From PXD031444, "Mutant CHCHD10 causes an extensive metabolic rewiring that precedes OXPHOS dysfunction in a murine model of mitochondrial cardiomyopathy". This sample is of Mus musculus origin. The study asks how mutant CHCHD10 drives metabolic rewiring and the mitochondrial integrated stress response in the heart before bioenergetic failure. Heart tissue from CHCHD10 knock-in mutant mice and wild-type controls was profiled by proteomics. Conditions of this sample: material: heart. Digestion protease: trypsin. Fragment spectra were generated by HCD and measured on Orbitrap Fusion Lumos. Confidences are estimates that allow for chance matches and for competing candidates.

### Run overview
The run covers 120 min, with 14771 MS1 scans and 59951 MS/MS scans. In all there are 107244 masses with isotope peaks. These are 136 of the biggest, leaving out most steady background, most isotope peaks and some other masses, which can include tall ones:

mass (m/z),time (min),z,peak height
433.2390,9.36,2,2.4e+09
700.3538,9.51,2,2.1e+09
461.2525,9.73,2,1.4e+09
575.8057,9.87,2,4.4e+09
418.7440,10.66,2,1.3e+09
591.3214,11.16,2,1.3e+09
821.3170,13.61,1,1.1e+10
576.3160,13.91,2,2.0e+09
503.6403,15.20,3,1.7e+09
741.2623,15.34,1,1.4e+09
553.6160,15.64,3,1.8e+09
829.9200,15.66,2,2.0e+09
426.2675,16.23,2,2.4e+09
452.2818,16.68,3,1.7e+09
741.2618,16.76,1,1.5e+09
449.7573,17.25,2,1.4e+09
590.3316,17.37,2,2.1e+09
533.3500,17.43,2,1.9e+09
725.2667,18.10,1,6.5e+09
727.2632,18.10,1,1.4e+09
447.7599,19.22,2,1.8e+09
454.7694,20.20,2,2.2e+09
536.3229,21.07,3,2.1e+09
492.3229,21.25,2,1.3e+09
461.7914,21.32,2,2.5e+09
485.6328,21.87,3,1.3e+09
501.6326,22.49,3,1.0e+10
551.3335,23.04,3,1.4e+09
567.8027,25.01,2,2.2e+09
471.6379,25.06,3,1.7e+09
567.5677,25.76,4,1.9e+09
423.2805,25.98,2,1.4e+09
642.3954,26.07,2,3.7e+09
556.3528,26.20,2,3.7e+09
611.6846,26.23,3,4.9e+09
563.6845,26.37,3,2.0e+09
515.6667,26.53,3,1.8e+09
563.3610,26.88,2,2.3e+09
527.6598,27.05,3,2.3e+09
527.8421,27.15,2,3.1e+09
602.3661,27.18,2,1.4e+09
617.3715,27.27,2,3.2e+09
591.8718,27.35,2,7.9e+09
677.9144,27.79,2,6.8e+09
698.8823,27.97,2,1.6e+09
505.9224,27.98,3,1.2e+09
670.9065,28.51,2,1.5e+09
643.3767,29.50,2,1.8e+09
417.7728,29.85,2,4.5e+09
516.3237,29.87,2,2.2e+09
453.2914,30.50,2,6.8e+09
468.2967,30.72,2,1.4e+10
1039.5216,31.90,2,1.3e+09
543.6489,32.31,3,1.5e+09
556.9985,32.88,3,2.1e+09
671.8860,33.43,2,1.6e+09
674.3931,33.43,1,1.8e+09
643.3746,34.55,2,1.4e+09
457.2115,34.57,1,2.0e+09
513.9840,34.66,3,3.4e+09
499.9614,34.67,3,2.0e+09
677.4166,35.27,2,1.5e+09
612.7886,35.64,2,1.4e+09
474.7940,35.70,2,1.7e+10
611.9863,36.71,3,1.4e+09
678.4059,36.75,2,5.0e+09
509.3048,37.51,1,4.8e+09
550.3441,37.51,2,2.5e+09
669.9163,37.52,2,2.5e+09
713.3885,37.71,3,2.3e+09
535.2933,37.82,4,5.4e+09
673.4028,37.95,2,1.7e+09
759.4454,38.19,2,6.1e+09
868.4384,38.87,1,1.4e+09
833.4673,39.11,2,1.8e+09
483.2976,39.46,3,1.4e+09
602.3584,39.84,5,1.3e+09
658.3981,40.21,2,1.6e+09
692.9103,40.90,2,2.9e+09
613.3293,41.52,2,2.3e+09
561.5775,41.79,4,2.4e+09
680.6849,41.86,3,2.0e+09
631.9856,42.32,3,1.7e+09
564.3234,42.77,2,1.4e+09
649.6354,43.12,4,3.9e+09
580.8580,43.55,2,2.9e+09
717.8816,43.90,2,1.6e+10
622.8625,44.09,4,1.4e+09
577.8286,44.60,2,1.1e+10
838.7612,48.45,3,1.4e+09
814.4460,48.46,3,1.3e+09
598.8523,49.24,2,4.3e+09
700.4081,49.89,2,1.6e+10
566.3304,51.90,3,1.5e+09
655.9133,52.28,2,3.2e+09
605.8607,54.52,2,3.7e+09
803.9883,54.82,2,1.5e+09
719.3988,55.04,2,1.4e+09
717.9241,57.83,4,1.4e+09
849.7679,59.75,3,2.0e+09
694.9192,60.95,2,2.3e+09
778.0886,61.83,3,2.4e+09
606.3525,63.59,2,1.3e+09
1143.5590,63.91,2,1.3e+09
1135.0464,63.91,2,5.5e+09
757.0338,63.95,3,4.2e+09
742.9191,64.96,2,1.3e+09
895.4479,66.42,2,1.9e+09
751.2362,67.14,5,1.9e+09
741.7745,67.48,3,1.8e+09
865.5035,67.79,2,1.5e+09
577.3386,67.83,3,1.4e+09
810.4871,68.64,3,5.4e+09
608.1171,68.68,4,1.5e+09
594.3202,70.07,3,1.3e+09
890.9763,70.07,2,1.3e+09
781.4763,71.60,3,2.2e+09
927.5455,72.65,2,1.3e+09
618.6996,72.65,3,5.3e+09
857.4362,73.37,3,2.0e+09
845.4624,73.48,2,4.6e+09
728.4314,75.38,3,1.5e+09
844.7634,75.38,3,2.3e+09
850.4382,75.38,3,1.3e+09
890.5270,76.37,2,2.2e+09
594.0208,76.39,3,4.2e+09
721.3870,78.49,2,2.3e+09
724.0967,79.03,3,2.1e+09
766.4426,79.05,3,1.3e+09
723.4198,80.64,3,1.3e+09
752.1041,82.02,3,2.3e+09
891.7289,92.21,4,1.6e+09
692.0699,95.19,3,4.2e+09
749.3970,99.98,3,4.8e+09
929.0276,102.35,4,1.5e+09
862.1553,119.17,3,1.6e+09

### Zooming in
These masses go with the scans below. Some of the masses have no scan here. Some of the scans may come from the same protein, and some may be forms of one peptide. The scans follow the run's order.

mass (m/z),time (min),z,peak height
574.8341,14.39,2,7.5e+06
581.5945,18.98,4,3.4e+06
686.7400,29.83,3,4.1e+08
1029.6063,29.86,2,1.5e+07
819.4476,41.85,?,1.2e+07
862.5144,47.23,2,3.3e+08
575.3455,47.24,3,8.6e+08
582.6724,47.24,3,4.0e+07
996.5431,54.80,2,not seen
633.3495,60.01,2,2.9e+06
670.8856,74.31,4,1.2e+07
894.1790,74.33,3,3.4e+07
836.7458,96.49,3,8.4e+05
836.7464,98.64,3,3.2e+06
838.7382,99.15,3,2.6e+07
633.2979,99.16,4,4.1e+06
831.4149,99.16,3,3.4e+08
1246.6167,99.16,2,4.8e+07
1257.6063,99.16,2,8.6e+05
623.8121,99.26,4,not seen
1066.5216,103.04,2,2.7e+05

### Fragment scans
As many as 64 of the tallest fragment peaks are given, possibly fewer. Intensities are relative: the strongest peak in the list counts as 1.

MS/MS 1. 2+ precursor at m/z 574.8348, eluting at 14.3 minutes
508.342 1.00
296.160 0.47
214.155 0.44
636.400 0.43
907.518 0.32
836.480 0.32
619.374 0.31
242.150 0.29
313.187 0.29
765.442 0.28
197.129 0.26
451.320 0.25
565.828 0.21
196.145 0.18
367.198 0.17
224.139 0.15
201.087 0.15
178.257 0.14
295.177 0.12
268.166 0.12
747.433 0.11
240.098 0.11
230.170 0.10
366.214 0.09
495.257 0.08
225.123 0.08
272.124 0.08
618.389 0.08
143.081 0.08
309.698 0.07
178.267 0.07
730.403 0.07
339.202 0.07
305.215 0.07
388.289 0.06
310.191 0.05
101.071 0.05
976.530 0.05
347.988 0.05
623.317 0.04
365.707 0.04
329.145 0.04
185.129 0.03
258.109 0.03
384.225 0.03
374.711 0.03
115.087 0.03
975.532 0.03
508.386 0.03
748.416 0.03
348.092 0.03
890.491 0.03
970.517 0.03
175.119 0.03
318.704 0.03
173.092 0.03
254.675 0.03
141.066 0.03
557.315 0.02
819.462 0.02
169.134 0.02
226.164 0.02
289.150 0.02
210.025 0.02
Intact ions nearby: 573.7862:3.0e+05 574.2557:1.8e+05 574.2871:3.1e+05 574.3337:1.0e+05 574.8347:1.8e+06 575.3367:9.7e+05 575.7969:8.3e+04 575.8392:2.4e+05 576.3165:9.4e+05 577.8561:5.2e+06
Explained peaks:
a1 101.071
AA-CO internal 115.087
AA internal 143.081
AE-CO internal 173.092
LA internal 185.129
AE internal 201.087
a2 214.155
b2-H2O 224.139
b2-NH3 225.123
EQ-H2O internal 240.098
b2 242.150
EQ internal 258.109
AAE internal 272.124
b3-H2O 295.177
b3-NH3 296.160
tag ion 305.215
b3 313.187
AEQ internal 329.145
b4-H2O 366.214
b4-NH3 367.198
y4-NH3++ 374.711
b4 384.225
y1 451.320
b5-H2O 495.257
y2 508.342
precursor-H2O++ 565.828
y3-H2O 618.389
y3-NH3 619.374
b6-H2O 623.317
y3 636.400
y4-H2O 747.433
y4-NH3 748.416
y4 765.442
y5 836.480
y6-NH3 890.491
y6 907.518
Putative IDs: {"QLAAEQGK(+304.21)": "99%"}
Source protein: Electron transfer flavoprotein-ubiquinone oxidoreductase, mitochondrial (Etfdh, Q921G7)

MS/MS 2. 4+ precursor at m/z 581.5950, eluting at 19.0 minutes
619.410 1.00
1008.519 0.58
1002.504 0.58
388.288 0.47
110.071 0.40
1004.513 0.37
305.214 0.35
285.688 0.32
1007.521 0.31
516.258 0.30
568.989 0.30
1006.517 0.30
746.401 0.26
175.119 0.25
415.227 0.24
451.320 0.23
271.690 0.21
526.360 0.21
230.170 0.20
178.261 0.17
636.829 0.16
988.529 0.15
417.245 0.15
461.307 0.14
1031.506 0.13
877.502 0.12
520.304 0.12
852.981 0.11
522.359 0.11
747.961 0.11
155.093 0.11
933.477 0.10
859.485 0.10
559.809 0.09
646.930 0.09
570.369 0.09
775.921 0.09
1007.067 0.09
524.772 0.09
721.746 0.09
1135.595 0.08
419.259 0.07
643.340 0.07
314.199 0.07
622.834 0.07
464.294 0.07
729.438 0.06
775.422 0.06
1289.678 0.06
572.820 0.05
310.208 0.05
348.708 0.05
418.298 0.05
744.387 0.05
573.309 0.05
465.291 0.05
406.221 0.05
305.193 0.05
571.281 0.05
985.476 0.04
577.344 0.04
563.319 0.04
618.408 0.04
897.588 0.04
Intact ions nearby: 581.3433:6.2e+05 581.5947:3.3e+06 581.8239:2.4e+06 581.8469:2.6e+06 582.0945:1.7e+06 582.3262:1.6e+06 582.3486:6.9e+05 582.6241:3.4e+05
Explained peaks:
imm H 110.071
b2++ 285.688
b3-H2O++ 305.193
tag ion 305.214
y3++ 310.208
b3++ 314.199
b4-H2O++ 348.708
b5-H2O++ 406.221
b5++ 415.227
y1 451.320
b7++ 516.258
y2 522.359
y4++ 526.360
b10+++ 568.989
b2 570.369
b8-H2O++ 571.281
precursor-NH3++++ 577.344
y3 619.410
b9++ 636.829
y6++ 646.930
y12+++ 729.438
y8++ 747.961
b10++ 852.981
y11++ 877.502
b7 1031.506
Putative IDs: {"HK(+304.21)GSDSDQLK(+304.21)PAK(+304.21)": "99%"}
Source protein: Electron transfer flavoprotein-ubiquinone oxidoreductase, mitochondrial (Etfdh, Q921G7)

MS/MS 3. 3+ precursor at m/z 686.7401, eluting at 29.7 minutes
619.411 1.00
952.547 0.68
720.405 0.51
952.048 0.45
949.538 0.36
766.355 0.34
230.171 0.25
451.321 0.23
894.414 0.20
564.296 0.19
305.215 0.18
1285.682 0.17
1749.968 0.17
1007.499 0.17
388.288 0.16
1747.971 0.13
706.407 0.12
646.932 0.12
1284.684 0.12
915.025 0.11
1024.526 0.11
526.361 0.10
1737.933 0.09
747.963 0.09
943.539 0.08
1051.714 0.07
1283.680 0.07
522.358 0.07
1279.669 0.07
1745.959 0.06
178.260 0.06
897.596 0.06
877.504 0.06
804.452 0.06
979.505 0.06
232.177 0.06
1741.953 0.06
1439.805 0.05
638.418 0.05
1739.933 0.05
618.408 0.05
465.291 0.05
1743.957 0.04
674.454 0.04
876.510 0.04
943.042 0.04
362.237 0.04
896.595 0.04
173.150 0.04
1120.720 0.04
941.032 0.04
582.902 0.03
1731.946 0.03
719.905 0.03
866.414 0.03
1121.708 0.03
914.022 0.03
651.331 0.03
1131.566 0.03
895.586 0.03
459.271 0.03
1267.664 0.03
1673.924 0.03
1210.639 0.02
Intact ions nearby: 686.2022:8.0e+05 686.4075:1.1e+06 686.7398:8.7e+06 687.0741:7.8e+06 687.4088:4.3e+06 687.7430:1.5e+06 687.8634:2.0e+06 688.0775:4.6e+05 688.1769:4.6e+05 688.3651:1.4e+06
Compared with scan 2, the neutral mass is about 265.15 Da lighter. The peaks in common include scan 2's y1, y2, y3, y4++, y6++ and y8++. Moved by the same mass, divided by the ion's charge: that scan's b7 to 766.355 (b5 here), b10++ to 720.405 (b8++ here).
Explained peaks:
tag ion 305.215
b1 362.237
y1 451.321
y2 522.358
y4++ 526.361
b3 564.296
y5++ 582.902
y3 619.411
y6-NH3++ 638.418
y6++ 646.932
b4 651.331
QLK(+304.21) internal 674.454
b8++ 720.405
y8++ 747.963
b5 766.355
b10++ 804.452
a6 866.414
b6 894.414
a7 979.505
b7 1007.499
y4 1051.714
b8 1439.805
Putative IDs: {"(+304.21)-GSDSDQLK(+304.21)PAK(+304.21)": "99%"}
Source protein: Electron transfer flavoprotein-ubiquinone oxidoreductase, mitochondrial (Etfdh, Q921G7)

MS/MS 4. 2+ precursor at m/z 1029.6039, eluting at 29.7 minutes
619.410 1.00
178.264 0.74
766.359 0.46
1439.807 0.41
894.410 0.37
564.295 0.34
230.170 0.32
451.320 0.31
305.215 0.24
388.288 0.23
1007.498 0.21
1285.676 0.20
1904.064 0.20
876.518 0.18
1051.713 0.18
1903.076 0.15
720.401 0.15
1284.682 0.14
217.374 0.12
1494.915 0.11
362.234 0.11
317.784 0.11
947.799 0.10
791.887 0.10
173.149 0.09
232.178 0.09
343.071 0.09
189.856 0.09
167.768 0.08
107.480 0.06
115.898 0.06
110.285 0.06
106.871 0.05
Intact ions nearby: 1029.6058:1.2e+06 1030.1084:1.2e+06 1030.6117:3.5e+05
Same neutral mass as scan 3, in a different charge state and at about the same time. The peaks in common include scan 3's b5, b6, b7, b8, b8++, y1, y3 and y4.
Explained peaks:
tag ion 305.215
b1 362.234
y1 451.320
b3 564.295
y3 619.410
b8++ 720.401
b5 766.359
b6 894.410
b7 1007.498
y4 1051.713
b8 1439.807
y8 1494.915
Putative IDs: {"(+304.21)-GSDSDQLK(+304.21)PAK(+304.21)": "99%"}
Source protein: Electron transfer flavoprotein-ubiquinone oxidoreductase, mitochondrial (Etfdh, Q921G7)

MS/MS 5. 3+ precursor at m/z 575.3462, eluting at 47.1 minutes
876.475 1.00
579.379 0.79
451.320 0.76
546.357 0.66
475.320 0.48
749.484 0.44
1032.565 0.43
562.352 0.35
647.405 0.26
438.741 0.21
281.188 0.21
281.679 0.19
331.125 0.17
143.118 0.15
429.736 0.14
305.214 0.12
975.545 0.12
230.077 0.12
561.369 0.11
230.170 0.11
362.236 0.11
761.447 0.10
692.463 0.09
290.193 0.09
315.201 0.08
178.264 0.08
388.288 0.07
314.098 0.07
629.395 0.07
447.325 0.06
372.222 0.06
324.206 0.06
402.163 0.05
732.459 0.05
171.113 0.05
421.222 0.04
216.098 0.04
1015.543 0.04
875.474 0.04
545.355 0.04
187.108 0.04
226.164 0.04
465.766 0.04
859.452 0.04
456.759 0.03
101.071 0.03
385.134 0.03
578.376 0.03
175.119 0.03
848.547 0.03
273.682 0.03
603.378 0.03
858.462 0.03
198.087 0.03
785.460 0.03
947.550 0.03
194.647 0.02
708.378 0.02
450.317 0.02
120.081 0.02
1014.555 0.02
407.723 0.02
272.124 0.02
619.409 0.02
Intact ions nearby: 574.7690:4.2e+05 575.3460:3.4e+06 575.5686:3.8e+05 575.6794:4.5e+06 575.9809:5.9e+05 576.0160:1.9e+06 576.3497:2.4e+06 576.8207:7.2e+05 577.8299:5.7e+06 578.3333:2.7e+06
Explained peaks:
imm Q 101.071
GI-CO internal 143.118
GI internal 171.113
TN-H2O internal 198.087
TN internal 216.098
y1++ 226.164
ND internal 230.077
DVG internal 272.124
y2-NH3++ 281.679
y2++ 290.193
tag ion 305.214
TND internal 331.125
b1 362.236
ATND internal 402.163
a2 447.325
y1 451.320
b2 475.320
b3 546.357
y2-H2O 561.369
y2-NH3 562.352
y2 579.379
a4 619.409
b4-H2O 629.395
b4 647.405
y3 692.463
y4-NH3 732.459
y4 749.484
b5 761.447
y5 848.547
b6-H2O 858.462
b6-NH3 859.452
b6 876.475
a7 947.550
b7 975.545
b8-H2O 1014.555
b8-NH3 1015.543
b8 1032.565
Putative IDs: {"(+304.21)-GIATNDVGIQK(+304.21)": "99%"}
Source protein: Electron transfer flavoprotein-ubiquinone oxidoreductase, mitochondrial (Etfdh, Q921G7)

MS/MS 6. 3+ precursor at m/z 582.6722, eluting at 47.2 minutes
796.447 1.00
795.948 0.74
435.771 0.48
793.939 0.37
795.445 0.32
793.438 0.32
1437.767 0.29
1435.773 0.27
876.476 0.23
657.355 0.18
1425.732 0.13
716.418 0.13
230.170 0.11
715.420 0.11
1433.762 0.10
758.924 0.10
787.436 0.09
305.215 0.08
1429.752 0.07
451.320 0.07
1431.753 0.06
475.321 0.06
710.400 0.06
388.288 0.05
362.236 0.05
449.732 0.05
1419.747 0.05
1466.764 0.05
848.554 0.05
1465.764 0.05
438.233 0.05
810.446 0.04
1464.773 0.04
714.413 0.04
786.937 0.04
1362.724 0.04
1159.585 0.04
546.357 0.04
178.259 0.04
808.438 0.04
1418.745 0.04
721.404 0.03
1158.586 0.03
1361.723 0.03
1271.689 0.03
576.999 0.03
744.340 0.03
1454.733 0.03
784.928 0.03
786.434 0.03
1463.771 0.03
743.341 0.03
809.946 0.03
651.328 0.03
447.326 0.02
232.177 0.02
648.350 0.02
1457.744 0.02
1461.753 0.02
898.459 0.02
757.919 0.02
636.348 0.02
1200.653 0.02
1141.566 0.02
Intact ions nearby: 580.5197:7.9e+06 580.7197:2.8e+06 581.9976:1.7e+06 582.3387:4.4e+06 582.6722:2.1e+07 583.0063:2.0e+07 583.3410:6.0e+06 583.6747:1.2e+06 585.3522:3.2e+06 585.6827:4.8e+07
Explained peaks:
tag ion 305.215
b1 362.236
a2 447.326
y1 451.320
b2 475.321
b3 546.357
precursor-NH3+++ 576.999
y9++ 636.348
y5 848.554
b6 898.459
y8 1200.653
y9 1271.689
Putative IDs: {"(+304.21)-GIATNDVGIQK(+304.21) + a sodium ion in place of a proton (+21.982 Da) (site open)": "35%"}
Source protein: Electron transfer flavoprotein-ubiquinone oxidoreductase, mitochondrial (Etfdh, Q921G7), if the peptide is right

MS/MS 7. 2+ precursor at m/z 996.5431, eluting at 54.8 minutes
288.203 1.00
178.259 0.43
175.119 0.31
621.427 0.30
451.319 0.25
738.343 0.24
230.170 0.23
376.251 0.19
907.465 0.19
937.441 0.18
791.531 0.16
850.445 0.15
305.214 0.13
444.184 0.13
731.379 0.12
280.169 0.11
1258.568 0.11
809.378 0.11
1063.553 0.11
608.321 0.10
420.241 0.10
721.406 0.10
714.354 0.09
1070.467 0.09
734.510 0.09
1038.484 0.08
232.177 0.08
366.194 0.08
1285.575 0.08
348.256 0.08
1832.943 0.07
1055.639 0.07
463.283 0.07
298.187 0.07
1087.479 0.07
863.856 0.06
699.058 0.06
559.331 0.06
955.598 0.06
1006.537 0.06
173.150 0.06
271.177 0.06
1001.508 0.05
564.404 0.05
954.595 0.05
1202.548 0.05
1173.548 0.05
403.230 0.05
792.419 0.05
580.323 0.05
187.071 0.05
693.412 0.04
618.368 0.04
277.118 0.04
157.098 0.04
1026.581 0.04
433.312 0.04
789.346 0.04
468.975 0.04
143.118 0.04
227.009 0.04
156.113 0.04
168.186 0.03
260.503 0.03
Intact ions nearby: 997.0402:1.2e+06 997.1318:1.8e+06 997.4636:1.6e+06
Explained peaks:
tag ion 305.214
a1 348.256
b1 376.251
y1-H2O 433.312
y1 451.319
b2 463.283
y2 564.404
y3 621.427
y4 734.510
b4 738.343
y5 791.531
b5 809.378
b6 937.441
y6 954.595
y6 iso1 955.598
b7 1038.484
y7 1055.639
b9 1258.568
Putative IDs: {"(+304.21)-ASC(+57.02)DAQTYGIGLK(+304.21)": "99%"}
Source protein: Electron transfer flavoprotein-ubiquinone oxidoreductase, mitochondrial (Etfdh, Q921G7)
Likely also present: (+304.21)-DSTIEGVGISGEFC(+57.02)ENSGDGDRDIR/3 at m/z 997.13, with y1 175.119, y2 288.203, y3 403.230, y4 559.331, b3 608.321, b4 721.406, y6 731.379, b5 850.445, b6 907.465, b7 1006.537, b8 1063.553

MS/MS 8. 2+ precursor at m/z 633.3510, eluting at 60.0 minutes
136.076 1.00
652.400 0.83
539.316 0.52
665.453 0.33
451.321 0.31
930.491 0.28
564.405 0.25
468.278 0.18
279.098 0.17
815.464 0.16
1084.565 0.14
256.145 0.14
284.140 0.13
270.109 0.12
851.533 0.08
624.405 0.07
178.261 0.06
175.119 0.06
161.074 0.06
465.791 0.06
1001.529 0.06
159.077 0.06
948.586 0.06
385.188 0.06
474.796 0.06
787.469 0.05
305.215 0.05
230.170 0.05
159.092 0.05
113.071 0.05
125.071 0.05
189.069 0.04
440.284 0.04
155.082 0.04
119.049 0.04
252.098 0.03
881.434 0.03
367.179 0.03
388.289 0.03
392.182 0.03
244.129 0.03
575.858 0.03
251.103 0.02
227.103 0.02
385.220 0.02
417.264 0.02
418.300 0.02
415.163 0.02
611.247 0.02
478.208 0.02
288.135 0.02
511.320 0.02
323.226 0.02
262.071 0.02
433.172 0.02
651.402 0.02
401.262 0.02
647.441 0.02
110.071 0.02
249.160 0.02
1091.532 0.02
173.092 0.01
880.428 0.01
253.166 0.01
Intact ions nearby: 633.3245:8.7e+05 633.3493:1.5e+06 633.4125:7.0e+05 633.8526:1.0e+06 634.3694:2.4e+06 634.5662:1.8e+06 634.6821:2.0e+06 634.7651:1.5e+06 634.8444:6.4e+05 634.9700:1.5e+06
Explained peaks:
imm W 159.092
a2 161.074
b2 189.069
tag ion 305.215
PWT-H2O internal 367.179
PWT internal 385.188
b4 415.163
y4-H2O++ 417.264
y1 451.321
y5-H2O++ 465.791
y5++ 474.796
y6++ 539.316
y2 564.405
y3-H2O 647.441
y3 665.453
y4 851.533
y5 948.586
Putative IDs: {"GMEPWTLK(+304.21)": "99%"}
Source protein: Electron transfer flavoprotein-ubiquinone oxidoreductase, mitochondrial (Etfdh, Q921G7)

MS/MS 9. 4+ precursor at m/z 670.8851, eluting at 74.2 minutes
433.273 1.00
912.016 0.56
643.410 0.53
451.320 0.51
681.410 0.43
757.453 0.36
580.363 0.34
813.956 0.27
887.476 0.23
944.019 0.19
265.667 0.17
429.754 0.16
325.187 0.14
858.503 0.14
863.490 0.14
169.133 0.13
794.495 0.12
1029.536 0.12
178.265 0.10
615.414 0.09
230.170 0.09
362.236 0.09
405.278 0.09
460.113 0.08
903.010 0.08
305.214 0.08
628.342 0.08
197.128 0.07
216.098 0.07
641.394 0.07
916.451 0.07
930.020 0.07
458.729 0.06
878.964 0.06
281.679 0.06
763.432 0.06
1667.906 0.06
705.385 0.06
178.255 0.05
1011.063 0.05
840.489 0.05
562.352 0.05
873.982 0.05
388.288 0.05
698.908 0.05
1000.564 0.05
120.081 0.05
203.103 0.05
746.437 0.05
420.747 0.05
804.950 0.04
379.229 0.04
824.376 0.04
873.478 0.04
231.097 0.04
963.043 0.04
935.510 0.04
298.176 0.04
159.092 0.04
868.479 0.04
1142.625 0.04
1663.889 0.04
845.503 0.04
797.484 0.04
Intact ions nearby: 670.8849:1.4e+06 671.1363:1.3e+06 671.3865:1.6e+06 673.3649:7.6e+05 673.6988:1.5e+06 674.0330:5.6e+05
Explained peaks:
imm F 120.081
PV-CO internal 169.133
PV internal 197.128
TE-CO internal 203.103
NT internal 216.098
TE internal 231.097
y2-H2O++ 281.679
TPV internal 298.176
tag ion 305.214
PLN internal 325.187
b1 362.236
a2 405.278
b2 433.273
y1 451.320
y2-H2O 562.352
y2 580.363
a4 615.414
y8++ 641.394
b4 643.410
y3 681.410
y9++ 698.908
b5 757.453
y10++ 763.432
y4 794.495
y11-H2O++ 804.950
y11++ 813.956
b6-H2O 840.489
b6 858.503
y12++ 863.490
b14-NH3++ 878.964
b14++ 887.476
y13-H2O++ 903.010
y13++ 912.016
b15-NH3++ 935.510
b15++ 944.019
b16++ 1000.564
Putative IDs: {"(+304.21)-GAPLNTPVTEDRFAILTEK(+304.21)": "99%"}
Source protein: Electron transfer flavoprotein-ubiquinone oxidoreductase, mitochondrial (Etfdh, Q921G7)

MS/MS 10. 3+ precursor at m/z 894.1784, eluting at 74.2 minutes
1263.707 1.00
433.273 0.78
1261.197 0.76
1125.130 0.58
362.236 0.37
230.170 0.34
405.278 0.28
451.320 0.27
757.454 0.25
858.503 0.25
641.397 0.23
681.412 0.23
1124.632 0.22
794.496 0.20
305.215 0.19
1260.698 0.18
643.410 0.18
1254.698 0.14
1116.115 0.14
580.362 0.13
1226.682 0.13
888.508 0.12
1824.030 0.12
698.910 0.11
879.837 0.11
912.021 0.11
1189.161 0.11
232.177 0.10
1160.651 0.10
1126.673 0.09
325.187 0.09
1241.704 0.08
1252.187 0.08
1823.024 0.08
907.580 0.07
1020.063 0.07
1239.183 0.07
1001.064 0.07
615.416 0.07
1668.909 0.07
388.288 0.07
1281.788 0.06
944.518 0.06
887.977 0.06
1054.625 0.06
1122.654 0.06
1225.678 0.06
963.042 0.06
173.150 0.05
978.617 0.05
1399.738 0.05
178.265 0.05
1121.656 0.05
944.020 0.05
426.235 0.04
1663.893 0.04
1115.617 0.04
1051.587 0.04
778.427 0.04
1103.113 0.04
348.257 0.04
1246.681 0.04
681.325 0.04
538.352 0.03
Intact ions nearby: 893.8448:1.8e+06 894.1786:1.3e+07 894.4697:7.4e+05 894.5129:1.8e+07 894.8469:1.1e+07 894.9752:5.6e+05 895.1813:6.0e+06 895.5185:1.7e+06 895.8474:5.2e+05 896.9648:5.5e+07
Same neutral mass as scan 9, in a different charge state and at about the same time. The peaks in common include that scan's b15++, y1, y2, y3, y4, y8++, y9++ and y13++.
Explained peaks:
tag ion 305.215
PLN internal 325.187
b1 362.236
a2 405.278
PLNT internal 426.235
b2 433.273
y1 451.320
y2 580.362
a4 615.416
y8++ 641.397
b4 643.410
y3 681.412
y9++ 698.910
b5 757.454
b12++ 778.427
y4 794.496
b6 858.503
precursor-NH3+++ 888.508
y5 907.580
y13++ 912.021
b15++ 944.020
b15++ iso1 944.518
y6 978.617
b8 1054.625
b18++ 1115.617
y17-NH3++ 1116.115
y17++ 1124.632
y17++ iso1 1125.130
y8 1281.788
b11 1399.738
y13 1823.024
y13 iso1 1824.030
Putative IDs: {"(+304.21)-GAPLNTPVTEDRFAILTEK(+304.21)": "99%"}
Source protein: Electron transfer flavoprotein-ubiquinone oxidoreductase, mitochondrial (Etfdh, Q921G7)

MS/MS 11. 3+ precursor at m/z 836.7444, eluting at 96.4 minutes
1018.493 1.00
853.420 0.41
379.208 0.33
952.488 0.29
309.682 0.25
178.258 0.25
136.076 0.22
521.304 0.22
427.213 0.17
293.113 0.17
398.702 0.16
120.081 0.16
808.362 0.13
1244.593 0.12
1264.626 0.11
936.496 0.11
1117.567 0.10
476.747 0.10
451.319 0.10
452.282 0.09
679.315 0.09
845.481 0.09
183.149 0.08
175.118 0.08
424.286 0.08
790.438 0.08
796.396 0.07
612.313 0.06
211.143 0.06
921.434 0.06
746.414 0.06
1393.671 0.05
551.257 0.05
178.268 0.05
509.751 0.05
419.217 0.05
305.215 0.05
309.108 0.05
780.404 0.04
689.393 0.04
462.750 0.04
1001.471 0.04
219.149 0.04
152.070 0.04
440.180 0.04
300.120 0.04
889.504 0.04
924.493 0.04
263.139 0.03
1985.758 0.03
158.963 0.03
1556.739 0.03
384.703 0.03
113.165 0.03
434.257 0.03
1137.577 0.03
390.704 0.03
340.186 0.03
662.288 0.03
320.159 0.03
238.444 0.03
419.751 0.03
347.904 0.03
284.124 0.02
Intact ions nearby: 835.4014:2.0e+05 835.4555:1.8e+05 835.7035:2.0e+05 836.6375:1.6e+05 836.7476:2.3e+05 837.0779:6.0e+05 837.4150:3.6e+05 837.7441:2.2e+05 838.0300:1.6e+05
Explained peaks:
imm F 120.081
imm Y 136.076
y1 175.118
PL-CO internal 183.149
PL internal 211.143
VY internal 263.139
YE internal 293.113
tag ion 305.215
GVY internal 320.159
PLE internal 340.186
y3 379.208
a1 424.286
YEF internal 440.180
b1 452.282
y9++ 509.751
y5 551.257
b2 612.313
y6-NH3 662.288
y6 679.315
b4 796.396
y7 808.362
b5 853.420
y8 921.434
a6 924.493
b6 952.488
y9-NH3 1001.471
y9 1018.493
y10 1117.567
b8 1244.593
y11 1264.626
y12 1393.671
y13 1556.739
Putative IDs: {"(+304.21)-FC(+57.02)P(+15.99)AGVYEFVPLEQGDGFR": "70%"}
Source protein: Electron transfer flavoprotein-ubiquinone oxidoreductase, mitochondrial (Etfdh, Q921G7), if the peptide is right

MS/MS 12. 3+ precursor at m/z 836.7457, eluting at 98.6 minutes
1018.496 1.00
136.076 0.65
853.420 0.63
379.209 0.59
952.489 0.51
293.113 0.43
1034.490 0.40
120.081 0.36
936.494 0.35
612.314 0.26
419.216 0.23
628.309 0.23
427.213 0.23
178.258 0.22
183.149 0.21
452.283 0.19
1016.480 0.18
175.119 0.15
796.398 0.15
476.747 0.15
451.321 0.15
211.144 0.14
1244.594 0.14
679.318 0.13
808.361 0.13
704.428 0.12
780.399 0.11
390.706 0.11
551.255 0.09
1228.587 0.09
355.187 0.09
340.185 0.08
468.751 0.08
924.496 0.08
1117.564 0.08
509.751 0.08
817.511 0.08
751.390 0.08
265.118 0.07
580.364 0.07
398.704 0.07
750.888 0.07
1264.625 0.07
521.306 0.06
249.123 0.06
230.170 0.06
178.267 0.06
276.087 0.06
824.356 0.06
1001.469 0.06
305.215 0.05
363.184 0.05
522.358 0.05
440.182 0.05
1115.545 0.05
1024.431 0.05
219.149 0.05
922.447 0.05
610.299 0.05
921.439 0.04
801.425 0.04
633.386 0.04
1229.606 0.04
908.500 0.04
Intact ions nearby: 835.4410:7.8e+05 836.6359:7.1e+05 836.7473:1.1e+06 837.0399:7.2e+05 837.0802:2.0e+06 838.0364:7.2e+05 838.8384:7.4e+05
Explained peaks:
imm F 120.081
imm Y 136.076
y1 175.119
PL-CO internal 183.149
PL internal 211.144
YE-CO internal 265.118
YE internal 293.113
tag ion 305.215
PLE internal 340.185
y3 379.209
YEF internal 440.182
b1 452.283
y9++ 509.751
y5 551.255
b2 612.314
y6 679.318
b4 796.398
y7 808.361
b5 853.420
y8 921.439
y8 iso1 922.447
a6 924.496
b6 952.489
y9-NH3 1001.469
y9 1018.496
b7 1115.545
y10 1117.564
b8 1244.594
y11 1264.625
Putative IDs: {"(+304.21)-FC(+57.02)P(+15.99)AGVYEFVPLEQGDGFR": "75%"}
Source protein: Electron transfer flavoprotein-ubiquinone oxidoreductase, mitochondrial (Etfdh, Q921G7), if the peptide is right

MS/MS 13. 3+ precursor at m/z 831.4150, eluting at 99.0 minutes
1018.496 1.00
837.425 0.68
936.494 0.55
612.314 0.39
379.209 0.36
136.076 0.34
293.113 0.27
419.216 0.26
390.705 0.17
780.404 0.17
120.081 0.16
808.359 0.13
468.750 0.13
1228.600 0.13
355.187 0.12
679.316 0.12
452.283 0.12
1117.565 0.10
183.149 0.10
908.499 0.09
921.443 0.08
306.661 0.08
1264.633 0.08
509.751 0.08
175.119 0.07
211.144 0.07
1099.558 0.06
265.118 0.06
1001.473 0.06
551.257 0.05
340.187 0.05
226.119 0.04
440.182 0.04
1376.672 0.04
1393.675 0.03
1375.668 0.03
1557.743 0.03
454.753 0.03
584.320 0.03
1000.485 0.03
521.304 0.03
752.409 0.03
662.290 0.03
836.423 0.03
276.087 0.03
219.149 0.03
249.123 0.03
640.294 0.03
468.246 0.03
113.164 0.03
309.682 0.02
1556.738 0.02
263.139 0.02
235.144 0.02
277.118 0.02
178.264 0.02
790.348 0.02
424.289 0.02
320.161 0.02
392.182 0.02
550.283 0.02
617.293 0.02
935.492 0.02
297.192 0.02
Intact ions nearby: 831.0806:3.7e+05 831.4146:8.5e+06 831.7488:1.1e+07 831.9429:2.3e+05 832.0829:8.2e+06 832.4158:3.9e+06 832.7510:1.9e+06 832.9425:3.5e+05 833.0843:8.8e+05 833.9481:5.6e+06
Explained peaks:
imm F 120.081
imm Y 136.076
y1 175.119
PL-CO internal 183.149
PL internal 211.144
PAG internal 226.119
VY-CO internal 235.144
EF-CO internal 249.123
VY internal 263.139
YE-CO internal 265.118
EF internal 277.118
YE internal 293.113
GVY internal 320.161
PLE internal 340.187
y3 379.209
VYE internal 392.182
a1 424.289
YEF internal 440.182
b1 452.283
PLEQ internal 468.246
y9++ 509.751
y10-H2O++ 550.283
y5 551.257
a2 584.320
b2 612.314
PAGVYE internal 617.293
PLEQGD internal 640.294
y6-NH3 662.290
y6 679.316
a4 752.409
b4 780.404
y7-H2O 790.348
y7 808.359
b5 837.425
a6 908.499
y8 921.443
b6 936.494
y9-H2O 1000.485
y9-NH3 1001.473
y9 1018.496
b7 1099.558
y10 1117.565
b8 1228.600
y11 1264.633
b9 1375.668
b9 iso1 1376.672
y12 1393.675
y13 1556.738
y13 iso1 1557.743
Putative IDs: {"(+304.21)-FC(+57.02)PAGVYEFVPLEQGDGFR": "99%"}
Source protein: Electron transfer flavoprotein-ubiquinone oxidoreductase, mitochondrial (Etfdh, Q921G7)

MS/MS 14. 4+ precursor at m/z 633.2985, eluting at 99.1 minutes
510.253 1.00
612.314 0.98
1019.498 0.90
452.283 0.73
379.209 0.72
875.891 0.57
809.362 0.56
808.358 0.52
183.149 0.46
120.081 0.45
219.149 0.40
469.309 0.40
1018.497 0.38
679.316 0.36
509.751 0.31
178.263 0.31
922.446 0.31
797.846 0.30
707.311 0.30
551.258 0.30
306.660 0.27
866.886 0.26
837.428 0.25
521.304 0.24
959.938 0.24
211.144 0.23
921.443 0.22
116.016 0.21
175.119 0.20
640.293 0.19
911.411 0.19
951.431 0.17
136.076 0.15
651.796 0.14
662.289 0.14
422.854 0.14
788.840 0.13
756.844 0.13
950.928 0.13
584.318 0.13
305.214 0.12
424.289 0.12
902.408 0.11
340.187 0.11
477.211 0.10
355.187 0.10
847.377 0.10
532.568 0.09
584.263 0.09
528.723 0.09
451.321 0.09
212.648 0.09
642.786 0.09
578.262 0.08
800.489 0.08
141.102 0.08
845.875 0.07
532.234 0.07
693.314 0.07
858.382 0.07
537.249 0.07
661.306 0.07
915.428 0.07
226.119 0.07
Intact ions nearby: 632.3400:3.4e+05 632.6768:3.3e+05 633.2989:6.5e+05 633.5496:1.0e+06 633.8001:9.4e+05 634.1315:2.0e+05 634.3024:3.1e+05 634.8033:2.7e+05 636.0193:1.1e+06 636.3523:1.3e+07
Explained peaks: nothing assigned
Putative IDs: unidentified

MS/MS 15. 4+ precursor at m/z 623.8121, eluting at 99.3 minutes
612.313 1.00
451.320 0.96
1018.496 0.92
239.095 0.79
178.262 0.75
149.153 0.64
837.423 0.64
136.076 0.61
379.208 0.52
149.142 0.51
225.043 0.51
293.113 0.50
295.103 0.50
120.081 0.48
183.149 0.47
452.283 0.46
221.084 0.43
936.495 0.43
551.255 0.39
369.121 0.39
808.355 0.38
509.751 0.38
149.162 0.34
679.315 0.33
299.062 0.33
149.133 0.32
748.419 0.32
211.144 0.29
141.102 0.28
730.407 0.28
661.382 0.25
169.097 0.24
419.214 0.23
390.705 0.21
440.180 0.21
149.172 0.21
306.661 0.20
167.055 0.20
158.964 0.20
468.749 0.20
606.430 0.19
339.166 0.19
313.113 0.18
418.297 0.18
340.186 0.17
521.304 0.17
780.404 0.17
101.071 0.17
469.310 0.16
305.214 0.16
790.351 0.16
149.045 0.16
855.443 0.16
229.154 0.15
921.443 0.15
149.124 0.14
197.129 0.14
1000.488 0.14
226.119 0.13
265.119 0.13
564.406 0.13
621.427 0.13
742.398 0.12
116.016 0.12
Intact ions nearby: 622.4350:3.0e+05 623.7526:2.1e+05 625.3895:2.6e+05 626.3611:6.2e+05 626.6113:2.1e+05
The same neutral mass as scan 13, in a different charge state and at about the same time. Recurring here: that scan's b6, y3, y5, y6, y7, y8, y9 and y9++.
Explained peaks:
imm Q 101.071
imm F 120.081
imm Y 136.076
PAG internal 226.119
tag ion 305.214
PLE internal 340.186
y3 379.208
YEF internal 440.180
b1 452.283
y9++ 509.751
y5 551.255
b2 612.313
y6 679.315
b4 780.404
y7-H2O 790.351
y7 808.355
b5 837.423
y8 921.443
b6 936.495
y9-H2O 1000.488
y9 1018.496
Putative IDs: {"(+304.21)-FC(+57.02)PAGVYEFVPLEQGDGFR": "99%"}
Source protein: Electron transfer flavoprotein-ubiquinone oxidoreductase, mitochondrial (Etfdh, Q921G7)

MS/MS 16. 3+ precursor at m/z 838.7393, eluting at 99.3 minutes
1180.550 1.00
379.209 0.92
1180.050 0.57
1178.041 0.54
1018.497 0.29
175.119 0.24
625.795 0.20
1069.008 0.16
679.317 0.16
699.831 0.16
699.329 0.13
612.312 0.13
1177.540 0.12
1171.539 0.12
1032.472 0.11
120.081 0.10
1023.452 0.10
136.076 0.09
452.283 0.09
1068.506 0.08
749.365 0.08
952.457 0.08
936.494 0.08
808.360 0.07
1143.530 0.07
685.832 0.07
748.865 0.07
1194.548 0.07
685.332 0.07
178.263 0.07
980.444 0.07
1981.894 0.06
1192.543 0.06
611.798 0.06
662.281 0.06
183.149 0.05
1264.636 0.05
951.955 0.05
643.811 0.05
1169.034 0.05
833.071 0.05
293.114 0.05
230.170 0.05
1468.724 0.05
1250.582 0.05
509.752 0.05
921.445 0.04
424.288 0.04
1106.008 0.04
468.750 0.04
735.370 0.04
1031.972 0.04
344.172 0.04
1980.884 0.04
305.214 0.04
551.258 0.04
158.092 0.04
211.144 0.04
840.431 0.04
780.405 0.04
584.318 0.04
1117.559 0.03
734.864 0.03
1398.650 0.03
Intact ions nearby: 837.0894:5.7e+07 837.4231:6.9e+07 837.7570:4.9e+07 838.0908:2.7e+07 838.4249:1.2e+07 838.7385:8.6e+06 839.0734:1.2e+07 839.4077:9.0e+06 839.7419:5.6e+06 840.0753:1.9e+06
Relative to scan 13, this peptide measures about 21.97 Da heavier. Recurring here: that scan's y5, y6, y7, y8, y9, y9++, y10 and y11. Moved by the same mass: scan 13's b8 to 1250.582.
Explained peaks:
imm F 120.081
imm Y 136.076
y1-NH3 158.092
y1 175.119
PL-CO internal 183.149
PL internal 211.144
tag ion 305.214
y3 379.209
a1 424.288
b1 452.283
y9++ 509.752
y5 551.258
a2 584.318
b2 612.312
y6 679.317
y12-H2O++ 699.329
y12-H2O++ iso1 699.831
b4 780.405
y7 808.360
precursor-NH3+++ 833.071
y8 921.445
b6 936.494
y17++ 951.955
y17++ iso1 952.457
y9 1018.497
y18-NH3++ 1023.452
y18++ 1031.972
y10 1117.559
b8 1250.582
y11 1264.636
Putative IDs: {"(+304.21)-FC(+57.02)PAGVYEFVPLEQGDGFR with a sodium ion in place of a proton (+21.982 Da) (unlocalised)": "90%"}
Source protein: Electron transfer flavoprotein-ubiquinone oxidoreductase, mitochondrial (Etfdh, Q921G7)

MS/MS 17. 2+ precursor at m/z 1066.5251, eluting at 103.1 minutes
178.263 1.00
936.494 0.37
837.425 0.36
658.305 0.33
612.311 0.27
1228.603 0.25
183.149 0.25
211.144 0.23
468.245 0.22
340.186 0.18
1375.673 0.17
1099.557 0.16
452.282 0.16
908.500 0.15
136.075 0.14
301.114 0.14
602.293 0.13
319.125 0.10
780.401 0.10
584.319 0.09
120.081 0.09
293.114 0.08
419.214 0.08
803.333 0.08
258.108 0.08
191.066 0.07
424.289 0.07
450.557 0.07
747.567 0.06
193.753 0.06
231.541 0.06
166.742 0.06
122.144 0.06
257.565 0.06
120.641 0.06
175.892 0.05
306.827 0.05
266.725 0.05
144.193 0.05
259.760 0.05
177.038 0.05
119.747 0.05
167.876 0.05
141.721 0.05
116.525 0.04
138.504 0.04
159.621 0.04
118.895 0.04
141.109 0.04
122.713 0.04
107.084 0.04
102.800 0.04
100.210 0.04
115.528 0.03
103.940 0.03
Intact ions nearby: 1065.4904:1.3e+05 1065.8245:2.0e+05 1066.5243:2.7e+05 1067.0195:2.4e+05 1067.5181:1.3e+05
Against scan 15, the neutral mass is about 360.18 Da lighter. The peaks in common include that scan's b1, b2, b4, b5 and b6. Shifted by that mass: that scan's y5 to 191.066 (y2 here), y6 to 319.125 (y3 here), y9 to 658.305 (y6 here).
Explained peaks:
imm F 120.081
imm Y 136.075
PL-CO internal 183.149
y2 191.066
PL internal 211.144
EQ internal 258.108
YE internal 293.114
y3-H2O 301.114
y3 319.125
PLE internal 340.186
a1 424.289
b1 452.282
PLEQ internal 468.245
a2 584.319
b2 612.311
y6 658.305
b4 780.401
b5 837.425
a6 908.500
b6 936.494
b7 1099.557
b8 1228.603
b9 1375.673
Putative IDs: {"(+304.21)-FC(+57.02)PAGVYEFVPLEQGD": "99%"}
Source protein: Electron transfer flavoprotein-ubiquinone oxidoreductase, mitochondrial (Etfdh, Q921G7)

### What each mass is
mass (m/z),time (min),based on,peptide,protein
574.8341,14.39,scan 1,QLAAEQGK(+304.21),Etfdh
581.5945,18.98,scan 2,HK(+304.21)GSDSDQLK(+304.21)PAK(+304.21),Etfdh
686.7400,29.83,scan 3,(+304.21)-GSDSDQLK(+304.21)PAK(+304.21),Etfdh
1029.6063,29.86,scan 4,(+304.21)-GSDSDQLK(+304.21)PAK(+304.21),Etfdh
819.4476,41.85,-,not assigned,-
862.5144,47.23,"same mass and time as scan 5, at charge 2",(+304.21)-GIATNDVGIQK(+304.21),Etfdh
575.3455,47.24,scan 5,(+304.21)-GIATNDVGIQK(+304.21),Etfdh
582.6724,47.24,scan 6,(+304.21)-GIATNDVGIQK(+304.21) + a sodium ion in place of a proton (+21.982 Da) (site open) (only a guess),"Etfdh, if the peptide is right"
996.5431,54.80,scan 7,(+304.21)-ASC(+57.02)DAQTYGIGLK(+304.21),Etfdh
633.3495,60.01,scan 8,GMEPWTLK(+304.21),Etfdh
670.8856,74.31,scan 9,(+304.21)-GAPLNTPVTEDRFAILTEK(+304.21),Etfdh
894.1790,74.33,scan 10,(+304.21)-GAPLNTPVTEDRFAILTEK(+304.21),Etfdh
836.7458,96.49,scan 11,(+304.21)-FC(+57.02)P(+15.99)AGVYEFVPLEQGDGFR (uncertain),"Etfdh, if the peptide is right"
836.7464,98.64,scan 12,(+304.21)-FC(+57.02)P(+15.99)AGVYEFVPLEQGDGFR (uncertain),"Etfdh, if the peptide is right"
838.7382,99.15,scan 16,(+304.21)-FC(+57.02)PAGVYEFVPLEQGDGFR with a sodium ion in place of a proton (+21.982 Da); the site is not settled,Etfdh
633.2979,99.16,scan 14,not assigned,-
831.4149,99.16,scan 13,(+304.21)-FC(+57.02)PAGVYEFVPLEQGDGFR,Etfdh
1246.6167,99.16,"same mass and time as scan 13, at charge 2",(+304.21)-FC(+57.02)PAGVYEFVPLEQGDGFR,Etfdh
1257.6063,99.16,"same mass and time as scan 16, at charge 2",(+304.21)-FC(+57.02)PAGVYEFVPLEQGDGFR with a sodium ion in place of a proton (+21.982 Da) (unlocalised),Etfdh
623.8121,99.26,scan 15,(+304.21)-FC(+57.02)PAGVYEFVPLEQGDGFR,Etfdh
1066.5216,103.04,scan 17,(+304.21)-FC(+57.02)PAGVYEFVPLEQGD,Etfdh

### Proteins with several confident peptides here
- Scans 1, 2, 3, 4, 5, 7, 8, 9, 10, 13, 15, 16 and 17: 9 peptides of Electron transfer flavoprotein-ubiquinone oxidoreductase, mitochondrial (Etfdh, Q921G7). These scans cover residues 88-95, 134-152, 212-222, 263-275, 479-499 and 559-577 of its 616 residues. Scans 6, 11 and 12 may belong here too.